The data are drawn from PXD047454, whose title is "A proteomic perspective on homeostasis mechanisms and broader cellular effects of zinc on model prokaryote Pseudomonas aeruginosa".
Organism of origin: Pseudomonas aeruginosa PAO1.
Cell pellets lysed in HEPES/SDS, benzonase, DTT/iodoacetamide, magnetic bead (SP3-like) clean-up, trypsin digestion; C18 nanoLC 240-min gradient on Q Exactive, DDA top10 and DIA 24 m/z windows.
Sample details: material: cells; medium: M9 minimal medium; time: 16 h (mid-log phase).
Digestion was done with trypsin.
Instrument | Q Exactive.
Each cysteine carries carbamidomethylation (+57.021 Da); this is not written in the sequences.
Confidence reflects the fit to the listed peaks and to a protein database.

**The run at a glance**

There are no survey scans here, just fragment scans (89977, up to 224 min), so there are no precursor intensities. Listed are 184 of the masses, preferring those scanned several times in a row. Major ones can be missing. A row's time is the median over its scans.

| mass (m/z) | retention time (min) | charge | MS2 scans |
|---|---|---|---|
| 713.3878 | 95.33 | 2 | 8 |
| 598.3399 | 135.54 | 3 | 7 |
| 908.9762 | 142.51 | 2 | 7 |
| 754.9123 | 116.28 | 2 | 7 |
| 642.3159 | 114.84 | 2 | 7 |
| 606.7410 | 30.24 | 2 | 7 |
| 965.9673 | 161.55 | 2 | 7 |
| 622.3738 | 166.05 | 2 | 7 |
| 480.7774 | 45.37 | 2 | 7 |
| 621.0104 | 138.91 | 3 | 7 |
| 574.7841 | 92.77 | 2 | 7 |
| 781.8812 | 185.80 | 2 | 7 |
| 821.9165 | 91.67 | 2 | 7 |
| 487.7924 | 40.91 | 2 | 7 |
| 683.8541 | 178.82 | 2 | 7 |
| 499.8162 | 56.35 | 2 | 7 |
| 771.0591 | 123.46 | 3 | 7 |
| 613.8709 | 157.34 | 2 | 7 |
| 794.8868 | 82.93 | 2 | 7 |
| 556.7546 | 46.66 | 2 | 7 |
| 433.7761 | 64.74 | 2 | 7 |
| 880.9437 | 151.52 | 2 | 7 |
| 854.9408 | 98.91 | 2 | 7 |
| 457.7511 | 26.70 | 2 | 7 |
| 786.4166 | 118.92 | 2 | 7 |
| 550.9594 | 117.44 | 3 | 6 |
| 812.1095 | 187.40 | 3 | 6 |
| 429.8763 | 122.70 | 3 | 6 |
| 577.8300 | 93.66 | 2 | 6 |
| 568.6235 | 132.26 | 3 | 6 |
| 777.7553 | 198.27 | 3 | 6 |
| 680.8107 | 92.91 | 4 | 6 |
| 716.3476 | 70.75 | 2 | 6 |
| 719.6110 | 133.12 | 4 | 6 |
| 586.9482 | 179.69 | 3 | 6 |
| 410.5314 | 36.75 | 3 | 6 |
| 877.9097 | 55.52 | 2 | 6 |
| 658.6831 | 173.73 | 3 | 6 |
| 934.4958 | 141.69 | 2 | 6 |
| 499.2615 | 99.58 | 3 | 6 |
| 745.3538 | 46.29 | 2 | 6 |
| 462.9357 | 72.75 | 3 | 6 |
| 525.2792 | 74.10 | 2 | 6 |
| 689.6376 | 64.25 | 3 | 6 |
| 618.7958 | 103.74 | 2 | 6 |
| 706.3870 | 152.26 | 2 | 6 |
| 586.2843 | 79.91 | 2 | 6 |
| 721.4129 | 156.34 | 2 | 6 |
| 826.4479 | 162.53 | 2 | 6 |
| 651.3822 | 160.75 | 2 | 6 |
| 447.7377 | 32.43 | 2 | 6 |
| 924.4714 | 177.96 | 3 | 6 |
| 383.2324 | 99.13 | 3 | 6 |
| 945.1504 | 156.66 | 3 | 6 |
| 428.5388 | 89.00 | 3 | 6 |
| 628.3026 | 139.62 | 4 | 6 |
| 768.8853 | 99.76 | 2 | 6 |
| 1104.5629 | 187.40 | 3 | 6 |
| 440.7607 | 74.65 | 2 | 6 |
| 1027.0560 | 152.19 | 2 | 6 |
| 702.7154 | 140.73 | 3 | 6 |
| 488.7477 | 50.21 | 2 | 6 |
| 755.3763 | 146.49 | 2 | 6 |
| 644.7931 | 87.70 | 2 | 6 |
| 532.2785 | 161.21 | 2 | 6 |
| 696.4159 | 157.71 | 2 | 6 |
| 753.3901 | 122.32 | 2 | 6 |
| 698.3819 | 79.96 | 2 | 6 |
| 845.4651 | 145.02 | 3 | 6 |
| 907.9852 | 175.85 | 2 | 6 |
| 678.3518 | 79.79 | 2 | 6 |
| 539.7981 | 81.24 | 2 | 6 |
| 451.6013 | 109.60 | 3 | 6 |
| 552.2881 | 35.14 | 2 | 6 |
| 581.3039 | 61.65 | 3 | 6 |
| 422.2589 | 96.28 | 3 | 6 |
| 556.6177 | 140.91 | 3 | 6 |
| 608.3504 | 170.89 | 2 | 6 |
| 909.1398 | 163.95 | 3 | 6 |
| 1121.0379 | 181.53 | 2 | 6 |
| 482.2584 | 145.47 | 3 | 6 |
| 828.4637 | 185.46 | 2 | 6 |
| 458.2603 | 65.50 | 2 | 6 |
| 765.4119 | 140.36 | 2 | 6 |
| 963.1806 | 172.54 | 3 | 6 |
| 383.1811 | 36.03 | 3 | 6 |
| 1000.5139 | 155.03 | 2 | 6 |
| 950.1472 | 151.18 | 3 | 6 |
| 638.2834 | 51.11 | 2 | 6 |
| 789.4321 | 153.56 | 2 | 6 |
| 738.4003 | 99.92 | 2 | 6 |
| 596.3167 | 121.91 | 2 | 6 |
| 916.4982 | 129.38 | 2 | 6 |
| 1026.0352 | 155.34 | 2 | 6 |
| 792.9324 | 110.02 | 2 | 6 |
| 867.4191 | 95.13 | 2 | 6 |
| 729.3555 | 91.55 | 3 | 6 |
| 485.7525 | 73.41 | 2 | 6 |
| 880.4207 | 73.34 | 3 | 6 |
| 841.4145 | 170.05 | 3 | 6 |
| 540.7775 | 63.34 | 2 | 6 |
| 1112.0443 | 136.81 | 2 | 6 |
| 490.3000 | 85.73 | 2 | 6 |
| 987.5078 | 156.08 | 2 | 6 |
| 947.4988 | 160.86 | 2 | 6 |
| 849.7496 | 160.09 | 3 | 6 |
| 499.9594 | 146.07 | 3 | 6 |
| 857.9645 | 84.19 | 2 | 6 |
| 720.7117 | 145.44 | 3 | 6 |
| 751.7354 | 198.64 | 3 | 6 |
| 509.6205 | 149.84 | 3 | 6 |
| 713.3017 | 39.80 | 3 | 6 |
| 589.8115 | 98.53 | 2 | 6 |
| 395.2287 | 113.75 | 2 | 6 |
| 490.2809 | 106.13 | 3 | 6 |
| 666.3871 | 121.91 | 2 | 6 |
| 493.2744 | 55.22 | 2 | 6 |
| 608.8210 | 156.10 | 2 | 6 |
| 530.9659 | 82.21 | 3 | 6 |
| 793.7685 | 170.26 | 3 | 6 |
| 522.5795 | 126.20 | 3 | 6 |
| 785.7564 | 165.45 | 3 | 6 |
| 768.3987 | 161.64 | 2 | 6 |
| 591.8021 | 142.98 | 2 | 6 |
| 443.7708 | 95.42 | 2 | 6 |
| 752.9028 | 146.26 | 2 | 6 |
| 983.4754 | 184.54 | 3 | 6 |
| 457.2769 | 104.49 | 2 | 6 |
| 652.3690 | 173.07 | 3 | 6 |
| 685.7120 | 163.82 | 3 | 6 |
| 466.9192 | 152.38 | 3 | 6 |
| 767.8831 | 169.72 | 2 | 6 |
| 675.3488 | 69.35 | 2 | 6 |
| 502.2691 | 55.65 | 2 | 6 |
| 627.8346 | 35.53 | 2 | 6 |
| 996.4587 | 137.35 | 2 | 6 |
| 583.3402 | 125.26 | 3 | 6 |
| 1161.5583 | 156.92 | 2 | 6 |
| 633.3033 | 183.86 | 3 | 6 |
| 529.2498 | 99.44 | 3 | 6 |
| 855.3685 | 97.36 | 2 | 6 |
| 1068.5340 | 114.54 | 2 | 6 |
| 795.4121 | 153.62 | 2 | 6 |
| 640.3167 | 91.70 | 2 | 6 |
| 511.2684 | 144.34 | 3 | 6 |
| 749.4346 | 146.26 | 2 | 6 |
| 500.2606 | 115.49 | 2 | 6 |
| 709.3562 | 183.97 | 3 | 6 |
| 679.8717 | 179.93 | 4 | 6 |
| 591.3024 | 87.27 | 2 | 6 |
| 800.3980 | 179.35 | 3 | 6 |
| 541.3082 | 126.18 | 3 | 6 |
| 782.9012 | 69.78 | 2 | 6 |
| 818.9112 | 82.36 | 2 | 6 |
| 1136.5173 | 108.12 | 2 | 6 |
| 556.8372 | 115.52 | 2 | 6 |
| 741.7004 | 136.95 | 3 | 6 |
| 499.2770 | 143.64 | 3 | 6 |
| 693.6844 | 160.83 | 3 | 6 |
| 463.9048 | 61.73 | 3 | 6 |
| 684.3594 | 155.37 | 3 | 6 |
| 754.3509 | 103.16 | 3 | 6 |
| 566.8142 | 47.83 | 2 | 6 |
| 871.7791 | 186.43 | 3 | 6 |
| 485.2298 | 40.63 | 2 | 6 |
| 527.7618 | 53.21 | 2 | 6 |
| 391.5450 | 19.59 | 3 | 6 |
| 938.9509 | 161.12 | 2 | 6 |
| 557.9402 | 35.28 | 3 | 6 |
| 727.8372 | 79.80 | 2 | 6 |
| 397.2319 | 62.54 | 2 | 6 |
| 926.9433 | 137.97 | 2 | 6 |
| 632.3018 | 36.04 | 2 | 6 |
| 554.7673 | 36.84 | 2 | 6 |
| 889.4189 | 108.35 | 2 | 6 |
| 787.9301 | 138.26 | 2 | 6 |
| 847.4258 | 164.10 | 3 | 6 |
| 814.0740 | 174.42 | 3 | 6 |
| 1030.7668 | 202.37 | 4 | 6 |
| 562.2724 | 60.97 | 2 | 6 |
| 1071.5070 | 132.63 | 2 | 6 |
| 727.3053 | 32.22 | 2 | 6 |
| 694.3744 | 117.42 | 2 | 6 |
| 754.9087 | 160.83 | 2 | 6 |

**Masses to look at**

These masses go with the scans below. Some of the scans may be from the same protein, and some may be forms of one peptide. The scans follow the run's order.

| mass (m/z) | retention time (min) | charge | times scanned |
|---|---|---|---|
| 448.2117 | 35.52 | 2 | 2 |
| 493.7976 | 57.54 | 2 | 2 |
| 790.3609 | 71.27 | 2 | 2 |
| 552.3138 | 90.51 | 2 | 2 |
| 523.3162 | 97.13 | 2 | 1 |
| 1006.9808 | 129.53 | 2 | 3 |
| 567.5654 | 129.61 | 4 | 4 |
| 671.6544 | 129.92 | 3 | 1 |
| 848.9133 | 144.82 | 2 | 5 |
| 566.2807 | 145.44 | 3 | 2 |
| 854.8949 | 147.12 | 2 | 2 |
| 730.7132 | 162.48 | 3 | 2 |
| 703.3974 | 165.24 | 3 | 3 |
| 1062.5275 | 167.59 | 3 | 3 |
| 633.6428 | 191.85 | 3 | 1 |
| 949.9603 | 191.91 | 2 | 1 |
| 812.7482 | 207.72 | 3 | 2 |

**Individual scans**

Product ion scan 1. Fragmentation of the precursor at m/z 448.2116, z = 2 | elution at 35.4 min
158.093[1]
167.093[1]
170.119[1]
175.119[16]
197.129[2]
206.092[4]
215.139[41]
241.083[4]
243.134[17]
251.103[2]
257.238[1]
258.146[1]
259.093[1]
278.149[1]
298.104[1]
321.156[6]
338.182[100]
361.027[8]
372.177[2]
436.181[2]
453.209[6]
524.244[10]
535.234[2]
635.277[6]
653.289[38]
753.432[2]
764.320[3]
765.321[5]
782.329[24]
Ranked matches: {"LEEADYR": "99%"}
Protein: Methionine synthase (metH, Q9I2Q2)
Fragment ions: 158.09 -> y1-NH3+, 175.12 -> y1+, 215.14 -> a2+, 241.08 -> internal-EE-H2O, 243.13 -> b2+, 259.09 -> internal-EE, 321.16 -> y2-NH3+, 338.18 -> y2+, 372.18 -> b3+, 436.18 -> y3-NH3+, 453.21 -> y3+, 524.24 -> y4+, 635.28 -> y5-H2O+, 653.29 -> y5+, 764.32 -> y6-H2O+, 782.33 -> y6+

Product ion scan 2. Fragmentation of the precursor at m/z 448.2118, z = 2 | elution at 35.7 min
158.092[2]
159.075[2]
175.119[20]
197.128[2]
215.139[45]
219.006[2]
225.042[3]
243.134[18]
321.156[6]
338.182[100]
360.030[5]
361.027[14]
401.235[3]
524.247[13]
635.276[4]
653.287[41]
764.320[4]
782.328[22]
The same precursor as scan 1 and at about the same time. The peaks in common include that scan's b2+, y1+, y2+, y4+, y5+ and y6+.
Ranked matches: {"LEEADYR": "99%"}
Protein: Methionine synthase (metH, Q9I2Q2)
Fragment ions: 158.09 -> y1-NH3+, 175.12 -> y1+, 215.14 -> a2+, 243.13 -> b2+, 321.16 -> y2-NH3+, 338.18 -> y2+, 524.25 -> y4+, 635.28 -> y5-H2O+, 653.29 -> y5+, 764.32 -> y6-H2O+, 782.33 -> y6+

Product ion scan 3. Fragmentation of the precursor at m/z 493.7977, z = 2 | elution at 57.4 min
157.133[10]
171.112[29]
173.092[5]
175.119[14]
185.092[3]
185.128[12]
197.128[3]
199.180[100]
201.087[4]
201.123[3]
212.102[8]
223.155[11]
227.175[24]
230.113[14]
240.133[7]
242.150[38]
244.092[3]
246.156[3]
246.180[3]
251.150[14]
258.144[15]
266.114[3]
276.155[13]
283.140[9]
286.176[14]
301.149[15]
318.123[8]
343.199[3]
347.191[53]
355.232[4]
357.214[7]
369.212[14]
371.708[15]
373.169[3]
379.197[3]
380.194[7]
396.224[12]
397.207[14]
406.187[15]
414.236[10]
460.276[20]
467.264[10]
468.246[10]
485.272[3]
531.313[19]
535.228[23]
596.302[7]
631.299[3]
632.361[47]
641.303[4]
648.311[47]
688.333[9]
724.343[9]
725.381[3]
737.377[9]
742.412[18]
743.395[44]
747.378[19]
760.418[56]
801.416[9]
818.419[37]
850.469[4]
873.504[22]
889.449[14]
Ranked matches: {"ILQTAIAEK": "99%"}
Protein: Methionine synthase (metH, Q9I2Q2)
Fragment ions: 157.13 -> internal-AI-CO, 173.09 -> internal-TA, 185.13 -> internal-AI, 199.18 -> a2+, 201.09 -> internal-AE, 212.10 -> internal-QT-H2O, 227.18 -> b2+, 230.11 -> internal-QT, 258.14 -> y2-H2O+, 276.16 -> y2+, 283.14 -> internal-QTA-H2O, 286.18 -> internal-TAI, 301.15 -> internal-QTA, 343.20 -> internal-LQT, 347.19 -> y3+, 355.23 -> b3+, 357.21 -> internal-TAIA, 371.71 -> y7-H2O++, 414.24 -> internal-LQTA, 460.28 -> y4+, 531.31 -> y5+, 632.36 -> y6+, 742.41 -> y7-H2O+, 743.40 -> y7-NH3+, 760.42 -> y7+, 873.50 -> y8+
Probable co-eluting peptide: VAAVLEACR/2 at m/z 494.77, with 171.11 -> b2+, 175.12 -> y1+, 242.15 -> b3+, 406.19 -> y3+, 535.23 -> y4+, 648.31 -> y5+, 747.38 -> y6+, 818.42 -> y7+, 889.45 -> y8+

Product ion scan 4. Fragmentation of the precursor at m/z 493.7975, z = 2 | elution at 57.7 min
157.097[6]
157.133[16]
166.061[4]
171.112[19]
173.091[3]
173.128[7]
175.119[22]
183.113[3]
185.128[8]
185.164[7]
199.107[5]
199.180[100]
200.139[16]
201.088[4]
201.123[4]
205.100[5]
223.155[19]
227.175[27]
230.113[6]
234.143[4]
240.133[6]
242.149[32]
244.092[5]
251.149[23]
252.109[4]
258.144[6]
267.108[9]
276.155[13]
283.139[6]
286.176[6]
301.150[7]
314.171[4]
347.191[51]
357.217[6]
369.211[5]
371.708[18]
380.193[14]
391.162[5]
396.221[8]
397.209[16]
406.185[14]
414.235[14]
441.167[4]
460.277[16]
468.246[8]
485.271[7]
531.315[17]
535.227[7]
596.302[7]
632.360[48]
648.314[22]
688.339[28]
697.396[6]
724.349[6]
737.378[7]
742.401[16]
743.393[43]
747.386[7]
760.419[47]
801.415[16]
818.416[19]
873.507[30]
The same precursor as scan 3 and at about the same time. The peaks in common include scan 3's b2+, y2+, y3+, y4+, y5+, y6+, y7+ and y8+.
Ranked matches: {"ILQTAIAEK": "99%"}
Protein: Methionine synthase (metH, Q9I2Q2)
Fragment ions: 157.13 -> internal-AI-CO, 173.09 -> internal-TA, 185.13 -> internal-AI, 199.18 -> a2+, 201.09 -> internal-AE, 227.18 -> b2+, 230.11 -> internal-QT, 258.14 -> y2-H2O+, 276.16 -> y2+, 283.14 -> internal-QTA-H2O, 286.18 -> internal-TAI, 301.15 -> internal-QTA, 314.17 -> internal-IAE, 347.19 -> y3+, 371.71 -> y7-H2O++, 414.24 -> internal-LQTA, 460.28 -> y4+, 531.32 -> y5+, 632.36 -> y6+, 742.40 -> y7-H2O+, 743.39 -> y7-NH3+, 760.42 -> y7+, 873.51 -> y8+
Probable co-eluting peptide: VAAVLEACR/2 at m/z 494.77, with 171.11 -> b2+, 175.12 -> y1+, 242.15 -> b3+, 406.19 -> y3+, 535.23 -> y4+, 648.31 -> y5+, 747.39 -> y6+, 818.42 -> y7+

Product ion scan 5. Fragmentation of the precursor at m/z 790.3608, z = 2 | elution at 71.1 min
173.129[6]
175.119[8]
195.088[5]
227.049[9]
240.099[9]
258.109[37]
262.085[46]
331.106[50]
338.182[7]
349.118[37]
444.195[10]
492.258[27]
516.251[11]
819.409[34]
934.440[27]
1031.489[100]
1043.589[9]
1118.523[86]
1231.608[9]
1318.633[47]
Ranked matches: {"TCSISPDVNNPGYR": "99%"}
Protein: Methionine synthase (metH, Q9I2Q2)
Fragment ions: 175.12 -> y1+, 262.09 -> b2+, 331.11 -> b3-H2O+, 338.18 -> y2+, 349.12 -> b3+, 444.20 -> b4-H2O+, 492.26 -> y4+, 516.25 -> y9++, 819.41 -> y7+, 934.44 -> y8+, 1031.49 -> y9+, 1118.52 -> y10+, 1231.61 -> y11+, 1318.63 -> y12+

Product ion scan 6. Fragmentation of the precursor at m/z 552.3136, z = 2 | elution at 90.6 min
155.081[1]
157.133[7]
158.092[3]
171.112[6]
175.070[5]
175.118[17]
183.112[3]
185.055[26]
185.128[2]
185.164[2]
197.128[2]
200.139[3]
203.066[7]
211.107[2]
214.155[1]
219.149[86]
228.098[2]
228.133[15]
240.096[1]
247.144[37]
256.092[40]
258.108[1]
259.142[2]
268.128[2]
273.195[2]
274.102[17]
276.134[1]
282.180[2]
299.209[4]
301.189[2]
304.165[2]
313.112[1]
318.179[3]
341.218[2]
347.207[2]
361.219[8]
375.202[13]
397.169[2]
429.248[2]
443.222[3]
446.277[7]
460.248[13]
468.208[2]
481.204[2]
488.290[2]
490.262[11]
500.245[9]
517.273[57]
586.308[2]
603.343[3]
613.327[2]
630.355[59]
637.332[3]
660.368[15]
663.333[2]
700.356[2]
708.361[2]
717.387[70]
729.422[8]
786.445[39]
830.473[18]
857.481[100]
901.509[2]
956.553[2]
Ranked matches: {"FVAGVLGPTSR": "99%"}
Protein: Methionine synthase (metH, Q9I2Q2)
Fragment ions: 155.08 -> internal-GP, 158.09 -> y1-NH3+, 171.11 -> internal-VA, 175.12 -> y1+, 219.15 -> a2+, 228.13 -> internal-VAG, 247.14 -> b2+, 259.14 -> y5++, 318.18 -> b3+, 341.22 -> internal-AGVL, 347.21 -> a4+, 375.20 -> b4+, 429.25 -> y9++, 443.22 -> y4-NH3+, 460.25 -> y4+, 500.25 -> y5-NH3+, 517.27 -> y5+, 613.33 -> y6-NH3+, 630.36 -> y6+, 729.42 -> y7+, 786.45 -> y8+, 857.48 -> y9+, 956.55 -> y10+
Probable co-eluting peptide: DSALGGIESVR/2 at m/z 552.29, with 203.07 -> b2+, 274.10 -> b3+, 361.22 -> y3+, 490.26 -> y4+, 603.34 -> y5+, 660.37 -> y6+, 717.39 -> y7+, 830.47 -> y8+, 901.51 -> y9+

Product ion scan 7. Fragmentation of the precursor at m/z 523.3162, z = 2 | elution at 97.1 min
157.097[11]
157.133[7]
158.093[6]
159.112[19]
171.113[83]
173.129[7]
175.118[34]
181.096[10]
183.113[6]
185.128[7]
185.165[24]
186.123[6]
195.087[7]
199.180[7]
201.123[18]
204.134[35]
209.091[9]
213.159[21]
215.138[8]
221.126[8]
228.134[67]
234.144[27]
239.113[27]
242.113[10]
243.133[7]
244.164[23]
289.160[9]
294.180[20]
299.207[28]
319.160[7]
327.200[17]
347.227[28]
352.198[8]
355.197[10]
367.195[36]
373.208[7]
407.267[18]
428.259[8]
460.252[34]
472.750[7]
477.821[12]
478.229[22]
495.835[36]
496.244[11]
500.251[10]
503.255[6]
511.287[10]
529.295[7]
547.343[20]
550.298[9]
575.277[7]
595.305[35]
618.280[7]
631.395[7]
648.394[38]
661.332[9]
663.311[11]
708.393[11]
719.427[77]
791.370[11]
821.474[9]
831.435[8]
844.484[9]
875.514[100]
Ranked matches: {"AVGVATSLLSK": "99%"}
Protein: Methionine synthase (metH, Q9I2Q2)
Fragment ions: 171.11 -> b2+, 228.13 -> b3+, 234.14 -> y2+, 299.21 -> a4+, 327.20 -> b4+, 347.23 -> y3+, 373.21 -> internal-ATSL, 547.34 -> y5+, 648.39 -> y6+, 719.43 -> y7+, 875.51 -> y9+
Probable co-eluting peptide: EPLLVEYGK/2 at m/z 524.29, with 204.13 -> y2+, 367.20 -> y3+, 595.31 -> y5+, 708.39 -> y6+, 821.47 -> y7+

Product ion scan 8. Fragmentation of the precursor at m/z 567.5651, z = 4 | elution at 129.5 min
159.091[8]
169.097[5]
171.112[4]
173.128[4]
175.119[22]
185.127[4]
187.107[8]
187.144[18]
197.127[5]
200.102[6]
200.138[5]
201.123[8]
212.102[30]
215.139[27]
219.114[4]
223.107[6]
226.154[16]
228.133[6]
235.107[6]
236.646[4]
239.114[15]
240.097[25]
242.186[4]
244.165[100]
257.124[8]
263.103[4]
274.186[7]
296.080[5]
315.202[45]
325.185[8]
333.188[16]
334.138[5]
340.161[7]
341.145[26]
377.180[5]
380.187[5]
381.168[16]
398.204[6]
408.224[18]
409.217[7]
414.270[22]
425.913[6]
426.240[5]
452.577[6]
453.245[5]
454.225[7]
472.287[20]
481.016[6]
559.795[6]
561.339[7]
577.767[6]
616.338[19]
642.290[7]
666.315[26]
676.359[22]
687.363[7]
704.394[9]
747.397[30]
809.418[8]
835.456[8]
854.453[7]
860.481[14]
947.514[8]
Ranked matches: {"QQTIKPDGKPNLSLADFVAPK": "90%"}
Protein: Methionine synthase (metH, Q9I2Q2)
Fragment ions: 169.10 -> internal-AP, 171.11 -> internal-VA, 173.13 -> internal-LS-CO, 185.13 -> internal-LA, 187.14 -> internal-TI-CO, 197.13 -> internal-TI-H2O, 200.14 -> internal-NL-CO, 201.12 -> internal-LS, 212.10 -> internal-PN, 215.14 -> internal-TI, 226.15 -> y2-H2O+, 228.13 -> internal-NL, 235.11 -> internal-DF-CO, 239.11 -> b2-H2O+, 240.10 -> b2-NH3+, 242.19 -> internal-IK, 244.17 -> y2+, 257.12 -> b2+, 263.10 -> internal-DF, 315.20 -> y3+, 325.19 -> internal-PNL, 334.14 -> internal-ADF, 340.16 -> b3-H2O+, 341.15 -> b3-NH3+, 398.20 -> internal-KPDG, 414.27 -> y4+, 453.25 -> b4-H2O+, 454.23 -> b4-NH3+, 561.34 -> y5+, 676.36 -> y6+, 747.40 -> y7+, 860.48 -> y8+, 947.51 -> y9+

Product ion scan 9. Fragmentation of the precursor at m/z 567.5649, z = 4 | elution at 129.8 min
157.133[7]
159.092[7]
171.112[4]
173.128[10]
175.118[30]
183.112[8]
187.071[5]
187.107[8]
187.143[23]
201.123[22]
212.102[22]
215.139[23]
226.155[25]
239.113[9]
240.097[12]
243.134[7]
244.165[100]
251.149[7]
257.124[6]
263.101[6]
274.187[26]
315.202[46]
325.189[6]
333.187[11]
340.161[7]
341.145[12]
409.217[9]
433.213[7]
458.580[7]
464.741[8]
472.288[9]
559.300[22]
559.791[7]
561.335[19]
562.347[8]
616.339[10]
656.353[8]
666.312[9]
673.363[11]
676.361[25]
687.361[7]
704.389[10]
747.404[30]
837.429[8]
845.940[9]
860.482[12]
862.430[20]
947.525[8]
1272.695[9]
The same precursor as scan 8 and at about the same time. Shared peaks include that scan's b2+, y2+, y3+, y5+, y6+, y7+, y8+ and y9+.
Ranked matches: {"QQTIKPDGKPNLSLADFVAPK": "90%"}
Protein: Methionine synthase (metH, Q9I2Q2)
Fragment ions: 171.11 -> internal-VA, 173.13 -> internal-LS-CO, 183.11 -> internal-LS-H2O, 187.07 -> internal-AD, 187.14 -> internal-TI-CO, 201.12 -> internal-LS, 212.10 -> internal-PN, 215.14 -> internal-TI, 226.16 -> y2-H2O+, 239.11 -> b2-H2O+, 240.10 -> b2-NH3+, 244.17 -> y2+, 257.12 -> b2+, 263.10 -> internal-DF, 315.20 -> y3+, 325.19 -> internal-PNL, 340.16 -> b3-H2O+, 341.15 -> b3-NH3+, 561.34 -> y5+, 676.36 -> y6+, 704.39 -> b13++, 747.40 -> y7+, 860.48 -> y8+, 947.53 -> y9+

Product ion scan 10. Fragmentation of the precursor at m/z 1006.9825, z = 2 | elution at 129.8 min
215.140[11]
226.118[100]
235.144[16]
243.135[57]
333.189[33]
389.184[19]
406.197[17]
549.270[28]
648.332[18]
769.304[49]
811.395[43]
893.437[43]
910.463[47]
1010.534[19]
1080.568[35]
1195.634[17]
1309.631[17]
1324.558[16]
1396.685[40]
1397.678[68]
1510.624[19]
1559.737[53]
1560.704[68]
Ranked matches: {"IDPQYSNDAVVYVTDASR": "99%"}
Protein: Methionine synthase (metH, Q9I2Q2)
Fragment ions: 226.12 -> internal-PQ, 333.19 -> y3+, 389.18 -> internal-PQY, 648.33 -> y6+, 811.40 -> y7+, 893.44 -> y8-NH3+, 910.46 -> y8+, 1080.57 -> y10+, 1309.63 -> y12+, 1396.69 -> y13+, 1559.74 -> y14+

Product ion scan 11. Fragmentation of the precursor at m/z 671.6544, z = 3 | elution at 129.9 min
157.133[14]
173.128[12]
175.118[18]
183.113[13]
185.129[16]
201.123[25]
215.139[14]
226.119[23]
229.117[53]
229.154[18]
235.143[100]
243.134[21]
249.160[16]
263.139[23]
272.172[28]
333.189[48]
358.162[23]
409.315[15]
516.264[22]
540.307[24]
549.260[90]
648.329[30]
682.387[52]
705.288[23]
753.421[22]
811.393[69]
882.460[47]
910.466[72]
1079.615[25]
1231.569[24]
Same neutral mass as scan 10, in a different charge state and at about the same time. Shared peaks include that scan's y3+, y6+, y7+ and y8+.
Ranked matches: {"IDPQYSNDAVVYVTDASR": "90%"}
Protein: Methionine synthase (metH, Q9I2Q2)
Fragment ions: 175.12 -> y1+, 201.12 -> a2+, 226.12 -> internal-PQ, 229.12 -> b2+, 235.14 -> internal-VY-CO, 263.14 -> internal-VY, 333.19 -> y3+, 549.26 -> y5+, 648.33 -> y6+, 811.39 -> y7+, 910.47 -> y8+

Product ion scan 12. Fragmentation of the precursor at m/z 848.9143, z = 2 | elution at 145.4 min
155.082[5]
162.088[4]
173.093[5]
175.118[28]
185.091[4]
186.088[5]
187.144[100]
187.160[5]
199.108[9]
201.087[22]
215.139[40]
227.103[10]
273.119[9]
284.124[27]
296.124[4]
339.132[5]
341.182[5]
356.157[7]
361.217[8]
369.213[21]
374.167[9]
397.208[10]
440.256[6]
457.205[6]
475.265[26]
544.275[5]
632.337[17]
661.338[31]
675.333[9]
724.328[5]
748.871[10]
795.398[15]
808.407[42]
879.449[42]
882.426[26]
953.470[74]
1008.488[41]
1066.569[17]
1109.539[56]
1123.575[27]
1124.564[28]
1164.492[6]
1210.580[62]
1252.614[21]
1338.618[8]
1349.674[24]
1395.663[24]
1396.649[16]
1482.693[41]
Ranked matches: {"TLSGQTTEAFWNSVR": "99%"}
Protein: Methionine synthase (metH, Q9I2Q2)
Fragment ions: 175.12 -> y1+, 186.09 -> internal-GQ, 187.14 -> a2+, 215.14 -> b2+, 273.12 -> internal-SGQ, 341.18 -> b4-H2O+, 361.22 -> y3+, 374.17 -> internal-SGQT, 475.27 -> y4+, 661.34 -> y5+, 808.41 -> y6+, 879.45 -> y7+, 1008.49 -> y8+, 1109.54 -> y9+, 1210.58 -> y10+, 1395.66 -> y12+, 1482.69 -> y13+
Probable co-eluting peptide: AEFPEGIASYGTDALR/2 at m/z 848.91, with 201.09 -> b2+, 632.34 -> y6+, 795.40 -> y7+, 882.43 -> y8+, 953.47 -> y9+, 1123.58 -> y11+, 1252.61 -> y12+, 1349.67 -> y13+

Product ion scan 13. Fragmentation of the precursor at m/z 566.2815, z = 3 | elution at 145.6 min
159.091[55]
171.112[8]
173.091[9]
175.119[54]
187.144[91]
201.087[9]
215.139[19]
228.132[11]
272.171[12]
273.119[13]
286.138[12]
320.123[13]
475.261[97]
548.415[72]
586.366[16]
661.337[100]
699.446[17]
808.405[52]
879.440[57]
Same neutral mass as scan 12, in a different charge state and at about the same time. Recurring here: scan 12's b2+, y1+, y4+, y5+, y6+ and y7+.
Ranked matches: {"TLSGQTTEAFWNSVR": "90%"}
Protein: Methionine synthase (metH, Q9I2Q2)
Fragment ions: 159.09 -> immonium W, 173.09 -> internal-EA-CO, 175.12 -> y1+, 187.14 -> a2+, 201.09 -> internal-EA, 215.14 -> b2+, 273.12 -> internal-SGQ, 475.26 -> y4+, 661.34 -> y5+, 808.41 -> y6+, 879.44 -> y7+

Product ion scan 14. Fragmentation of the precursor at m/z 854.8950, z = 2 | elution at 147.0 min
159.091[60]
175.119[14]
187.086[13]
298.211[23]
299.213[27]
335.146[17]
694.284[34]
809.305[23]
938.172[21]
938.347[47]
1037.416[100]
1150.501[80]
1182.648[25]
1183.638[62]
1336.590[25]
Ranked matches: {"GITTWIVEDTEECR": "99%"}
Protein: Methionine synthase (metH, Q9I2Q2)
Fragment ions: 159.09 -> immonium W, 175.12 -> y1+, 335.15 -> y2+, 694.28 -> y5+, 809.31 -> y6+, 938.35 -> y7+, 1037.42 -> y8+, 1150.50 -> y9+, 1336.59 -> y10+

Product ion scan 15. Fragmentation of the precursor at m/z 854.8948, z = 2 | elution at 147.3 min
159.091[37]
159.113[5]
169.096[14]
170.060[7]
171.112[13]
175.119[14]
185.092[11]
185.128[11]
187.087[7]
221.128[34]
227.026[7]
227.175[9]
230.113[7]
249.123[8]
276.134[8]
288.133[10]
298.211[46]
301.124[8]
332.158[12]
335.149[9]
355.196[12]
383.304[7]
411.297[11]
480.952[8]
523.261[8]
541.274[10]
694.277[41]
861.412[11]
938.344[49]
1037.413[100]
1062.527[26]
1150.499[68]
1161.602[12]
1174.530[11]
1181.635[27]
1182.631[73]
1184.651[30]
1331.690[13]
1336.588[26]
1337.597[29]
The same precursor as scan 14 and at about the same time. Shared peaks include that scan's y1+, y2+, y5+, y7+, y8+, y9+ and y10+.
Ranked matches: {"GITTWIVEDTEECR": "99%"}
Protein: Methionine synthase (metH, Q9I2Q2)
Fragment ions: 159.09 -> immonium W, 171.11 -> b2+, 175.12 -> y1+, 288.13 -> internal-TW, 335.15 -> y2+, 355.20 -> b4-H2O+, 541.27 -> b5-H2O+, 694.28 -> y5+, 938.34 -> y7+, 1037.41 -> y8+, 1150.50 -> y9+, 1336.59 -> y10+, 1337.60 -> y10+ 13C

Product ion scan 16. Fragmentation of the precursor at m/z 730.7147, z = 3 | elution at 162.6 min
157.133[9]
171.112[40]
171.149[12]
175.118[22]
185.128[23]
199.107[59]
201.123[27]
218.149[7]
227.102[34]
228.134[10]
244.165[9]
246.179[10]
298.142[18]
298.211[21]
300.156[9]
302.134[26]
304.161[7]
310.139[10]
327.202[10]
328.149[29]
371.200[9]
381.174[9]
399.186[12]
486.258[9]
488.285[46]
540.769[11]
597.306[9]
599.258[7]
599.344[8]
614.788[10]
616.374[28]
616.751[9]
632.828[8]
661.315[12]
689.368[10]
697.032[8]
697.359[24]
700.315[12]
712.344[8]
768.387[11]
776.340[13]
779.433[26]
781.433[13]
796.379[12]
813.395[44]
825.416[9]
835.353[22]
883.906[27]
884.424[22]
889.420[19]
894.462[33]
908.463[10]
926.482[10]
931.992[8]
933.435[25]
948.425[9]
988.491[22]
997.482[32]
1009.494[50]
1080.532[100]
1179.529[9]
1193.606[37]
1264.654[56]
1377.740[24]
Ranked matches: {"TPEATEALLAIADDYKGGGAVK": "99%"}
Protein: Methionine synthase (metH, Q9I2Q2)
Fragment ions: 157.13 -> internal-AL-CO, 171.11 -> a2+, 185.13 -> internal-AL, 199.11 -> b2+, 227.10 -> internal-PE, 228.13 -> internal-GAV, 246.18 -> y2+, 298.21 -> internal-ALL, 300.16 -> a3+, 302.13 -> internal-EAT, 310.14 -> b3-H2O+, 328.15 -> b3+, 381.17 -> b4-H2O+, 399.19 -> b4+, 488.29 -> y6+, 540.77 -> y11++, 597.31 -> y12++, 599.34 -> y7-NH3+, 616.37 -> y7+, 632.83 -> y13++, 689.37 -> y14++, 697.03 -> y21+++, 700.32 -> b7+, 779.43 -> y8+, 781.43 -> y16++, 813.40 -> b8+, 894.46 -> y9+, 908.46 -> b9-H2O+, 926.48 -> b9+, 931.99 -> y19++, 1009.49 -> y10+, 1080.53 -> y11+, 1193.61 -> y12+, 1264.65 -> y13+, 1377.74 -> y14+

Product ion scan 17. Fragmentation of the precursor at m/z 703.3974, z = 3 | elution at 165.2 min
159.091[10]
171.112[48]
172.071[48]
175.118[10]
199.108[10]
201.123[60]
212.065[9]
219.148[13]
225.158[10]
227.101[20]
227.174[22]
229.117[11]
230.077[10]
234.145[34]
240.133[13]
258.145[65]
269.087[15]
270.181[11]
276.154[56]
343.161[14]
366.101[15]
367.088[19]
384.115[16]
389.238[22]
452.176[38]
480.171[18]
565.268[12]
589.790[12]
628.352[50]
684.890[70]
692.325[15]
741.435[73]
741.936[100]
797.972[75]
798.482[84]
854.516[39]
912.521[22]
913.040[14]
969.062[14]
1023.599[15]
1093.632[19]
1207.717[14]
Ranked matches: {"GNNDLLLLSRPDVIQAIEK": "90%"}
Protein: Methionine synthase (metH, Q9I2Q2)
Fragment ions: 172.07 -> b2+, 201.12 -> internal-LS, 227.17 -> internal-LL, 229.12 -> internal-DL, 230.08 -> internal-ND, 258.15 -> y2-H2O+, 269.09 -> b3-NH3+, 276.15 -> y2+, 343.16 -> internal-NDL, 384.12 -> b4-NH3+, 389.24 -> y3+, 628.35 -> y11++, 684.89 -> y12++, 741.44 -> y13++, 741.94 -> y13++ 13C, 797.97 -> y14++, 854.52 -> y15++, 969.06 -> y17++

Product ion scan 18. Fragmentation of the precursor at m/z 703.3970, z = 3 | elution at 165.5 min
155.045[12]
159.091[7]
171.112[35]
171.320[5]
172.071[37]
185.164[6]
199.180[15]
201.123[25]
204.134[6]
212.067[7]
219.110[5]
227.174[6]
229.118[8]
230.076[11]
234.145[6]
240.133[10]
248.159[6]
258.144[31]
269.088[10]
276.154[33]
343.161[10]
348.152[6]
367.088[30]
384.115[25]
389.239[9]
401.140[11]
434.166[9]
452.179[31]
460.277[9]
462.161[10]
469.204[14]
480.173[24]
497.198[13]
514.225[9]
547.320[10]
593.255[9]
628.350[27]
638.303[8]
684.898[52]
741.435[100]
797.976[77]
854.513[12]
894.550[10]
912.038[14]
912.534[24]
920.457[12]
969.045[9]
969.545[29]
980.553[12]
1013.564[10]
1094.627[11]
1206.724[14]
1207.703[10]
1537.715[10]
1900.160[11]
The same precursor as scan 17 and at about the same time. The peaks in common include scan 17's y2+, y3+, y11++, y12++, y13++, y14++, y15++ and y17++.
Ranked matches: {"GNNDLLLLSRPDVIQAIEK": "99%"}
Protein: Methionine synthase (metH, Q9I2Q2)
Fragment ions: 155.05 -> b2-NH3+, 172.07 -> b2+, 199.18 -> internal-LL-CO, 201.12 -> internal-LS, 227.17 -> internal-LL, 229.12 -> internal-DL, 230.08 -> internal-ND, 258.14 -> y2-H2O+, 269.09 -> b3-NH3+, 276.15 -> y2+, 343.16 -> internal-NDL, 384.12 -> b4-NH3+, 389.24 -> y3+, 401.14 -> b4+, 460.28 -> y4+, 497.20 -> b5-NH3+, 514.23 -> b5+, 628.35 -> y11++, 684.90 -> y12++, 741.44 -> y13++, 797.98 -> y14++, 854.51 -> y15++, 912.04 -> y16++, 912.53 -> y16++ 13C, 969.05 -> y17++

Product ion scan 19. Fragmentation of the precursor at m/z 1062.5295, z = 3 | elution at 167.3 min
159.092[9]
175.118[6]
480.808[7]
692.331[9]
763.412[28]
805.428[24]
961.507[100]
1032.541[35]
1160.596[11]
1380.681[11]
Ranked matches: {"LSYEQAIANKPAFDWAGYQAPTPSFTGVR": "90%"}
Protein: Methionine synthase (metH, Q9I2Q2)
Fragment ions: 159.09 -> immonium W, 175.12 -> y1+, 692.33 -> b6+, 763.41 -> y7+, 961.51 -> y9+, 1032.54 -> y10+, 1160.60 -> y11+, 1380.68 -> y13+

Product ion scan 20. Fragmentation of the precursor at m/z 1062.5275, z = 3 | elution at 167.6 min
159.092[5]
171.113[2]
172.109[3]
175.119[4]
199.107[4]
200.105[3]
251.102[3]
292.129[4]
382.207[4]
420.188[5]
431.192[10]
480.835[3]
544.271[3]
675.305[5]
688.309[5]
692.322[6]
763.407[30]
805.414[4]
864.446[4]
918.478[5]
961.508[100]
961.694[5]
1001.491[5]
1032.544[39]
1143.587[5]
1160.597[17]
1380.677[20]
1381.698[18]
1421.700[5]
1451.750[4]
Same precursor as scan 19 and at about the same time. Shared peaks include that scan's b6+, y1+, y7+, y9+, y10+, y11+ and y13+.
Ranked matches: {"LSYEQAIANKPAFDWAGYQAPTPSFTGVR": "90%"}
Protein: Methionine synthase (metH, Q9I2Q2)
Fragment ions: 159.09 -> immonium W, 171.11 -> internal-PT-CO, 172.11 -> internal-QA-CO, 175.12 -> y1+, 199.11 -> internal-PT, 200.11 -> internal-QA, 251.10 -> internal-SY, 292.13 -> internal-YQ, 382.21 -> y7++, 420.19 -> internal-AGYQ, 431.19 -> internal-PAFD, 675.31 -> b6-NH3+, 688.31 -> internal-PAFDWA, 692.32 -> b6+, 763.41 -> y7+, 805.41 -> b7+, 864.45 -> y8+, 961.51 -> y9+, 1032.54 -> y10+, 1143.59 -> y11-NH3+, 1160.60 -> y11+, 1380.68 -> y13+

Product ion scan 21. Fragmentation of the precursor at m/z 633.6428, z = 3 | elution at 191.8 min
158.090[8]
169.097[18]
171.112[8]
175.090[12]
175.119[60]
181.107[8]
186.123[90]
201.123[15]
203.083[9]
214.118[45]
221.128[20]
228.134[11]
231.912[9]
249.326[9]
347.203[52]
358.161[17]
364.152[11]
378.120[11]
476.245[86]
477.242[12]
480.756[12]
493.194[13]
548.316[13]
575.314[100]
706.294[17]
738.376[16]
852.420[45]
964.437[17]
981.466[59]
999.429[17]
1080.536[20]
Ranked matches: {"NVTFDELVENYVEATR": "99%"}
Protein: Methionine synthase (metH, Q9I2Q2)
Fragment ions: 158.09 -> y1-NH3+, 175.12 -> y1+, 186.12 -> a2+, 201.12 -> internal-VT, 214.12 -> b2+, 347.20 -> y3+, 358.16 -> internal-DEL, 364.15 -> internal-TFD, 476.25 -> y4+, 493.19 -> internal-TFDE, 575.31 -> y5+, 738.38 -> y6+, 852.42 -> y7+, 964.44 -> y8-NH3+, 981.47 -> y8+, 1080.54 -> y9+

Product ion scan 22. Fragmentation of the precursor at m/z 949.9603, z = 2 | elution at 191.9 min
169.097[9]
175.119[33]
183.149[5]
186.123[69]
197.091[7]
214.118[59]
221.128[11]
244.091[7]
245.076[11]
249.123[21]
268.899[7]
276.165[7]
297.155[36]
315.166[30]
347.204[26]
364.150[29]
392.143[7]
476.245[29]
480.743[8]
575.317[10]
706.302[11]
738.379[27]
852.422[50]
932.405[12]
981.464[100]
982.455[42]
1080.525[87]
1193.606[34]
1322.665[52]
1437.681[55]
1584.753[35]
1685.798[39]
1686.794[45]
The same neutral mass as scan 21, in a different charge state and at about the same time. Shared peaks include scan 21's y1+, y3+, y4+, y5+, y6+, y7+, y8+ and y9+.
Ranked matches: {"NVTFDELVENYVEATR": "99%"}
Protein: Methionine synthase (metH, Q9I2Q2)
Fragment ions: 175.12 -> y1+, 186.12 -> a2+, 197.09 -> b2-NH3+, 214.12 -> b2+, 221.13 -> internal-TF-CO, 244.09 -> internal-EN, 245.08 -> internal-DE, 249.12 -> internal-TF, 276.17 -> y2+, 297.16 -> b3-H2O+, 315.17 -> b3+, 347.20 -> y3+, 364.15 -> internal-TFD, 392.14 -> internal-FDE, 476.25 -> y4+, 575.32 -> y5+, 706.30 -> b6+, 738.38 -> y6+, 852.42 -> y7+, 981.46 -> y8+, 1080.53 -> y9+, 1193.61 -> y10+, 1322.67 -> y11+, 1437.68 -> y12+, 1584.75 -> y13+, 1685.80 -> y14+, 1686.79 -> y14+ 13C

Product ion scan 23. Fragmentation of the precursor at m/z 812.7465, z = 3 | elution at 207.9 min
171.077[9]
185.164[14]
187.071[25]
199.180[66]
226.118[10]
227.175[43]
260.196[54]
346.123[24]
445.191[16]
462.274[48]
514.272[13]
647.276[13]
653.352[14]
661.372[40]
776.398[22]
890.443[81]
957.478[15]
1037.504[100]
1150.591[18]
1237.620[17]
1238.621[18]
Ranked matches: {"ILTDEVVGEAATSLFNDAQAMLK": "90%"}
Protein: Methionine synthase (metH, Q9I2Q2)
Fragment ions: 187.07 -> internal-GE, 199.18 -> a2+, 227.18 -> b2+, 260.20 -> y2+, 346.12 -> internal-TDE, 445.19 -> internal-TDEV, 462.27 -> y4+, 653.35 -> b6-H2O+, 661.37 -> y6+, 776.40 -> y7+, 890.44 -> y8+, 1037.50 -> y9+, 1150.59 -> y10+, 1237.62 -> y11+, 1238.62 -> y11+ 13C

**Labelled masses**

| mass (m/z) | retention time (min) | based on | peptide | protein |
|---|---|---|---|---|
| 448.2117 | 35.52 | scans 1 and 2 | LEEADYR | metH |
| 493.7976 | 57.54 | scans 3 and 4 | ILQTAIAEK | metH |
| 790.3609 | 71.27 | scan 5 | TCSISPDVNNPGYR | metH |
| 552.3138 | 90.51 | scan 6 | FVAGVLGPTSR | metH |
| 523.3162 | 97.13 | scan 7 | AVGVATSLLSK | metH |
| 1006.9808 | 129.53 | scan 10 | IDPQYSNDAVVYVTDASR | metH |
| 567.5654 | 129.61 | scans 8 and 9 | QQTIKPDGKPNLSLADFVAPK | metH |
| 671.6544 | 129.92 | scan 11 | IDPQYSNDAVVYVTDASR | metH |
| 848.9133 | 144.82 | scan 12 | TLSGQTTEAFWNSVR | metH |
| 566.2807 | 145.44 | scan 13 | TLSGQTTEAFWNSVR | metH |
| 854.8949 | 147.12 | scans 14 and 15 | GITTWIVEDTEECR | metH |
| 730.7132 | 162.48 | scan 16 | TPEATEALLAIADDYKGGGAVK | metH |
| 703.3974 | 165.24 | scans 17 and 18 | GNNDLLLLSRPDVIQAIEK | metH |
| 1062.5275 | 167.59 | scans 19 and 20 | LSYEQAIANKPAFDWAGYQAPTPSFTGVR | metH |
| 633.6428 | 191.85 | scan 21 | NVTFDELVENYVEATR | metH |
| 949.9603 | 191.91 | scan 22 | NVTFDELVENYVEATR | metH |
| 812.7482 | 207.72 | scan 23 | ILTDEVVGEAATSLFNDAQAMLK | metH |

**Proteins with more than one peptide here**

- Scans 1, 2, 3, 4, 5, 6, 7, 8, 9, 10, 11, 12, 13, 14, 15, 16, 17, 18, 19, 20, 21, 22 and 23: 14 peptides of Methionine synthase (metH, Q9I2Q2). These scans cover residues 39-45, 58-76, 135-175, 229-243, 631-652, 675-688, 795-803, 852-880, 911-939, 971-993 and 1038-1058 of its 1234 residues.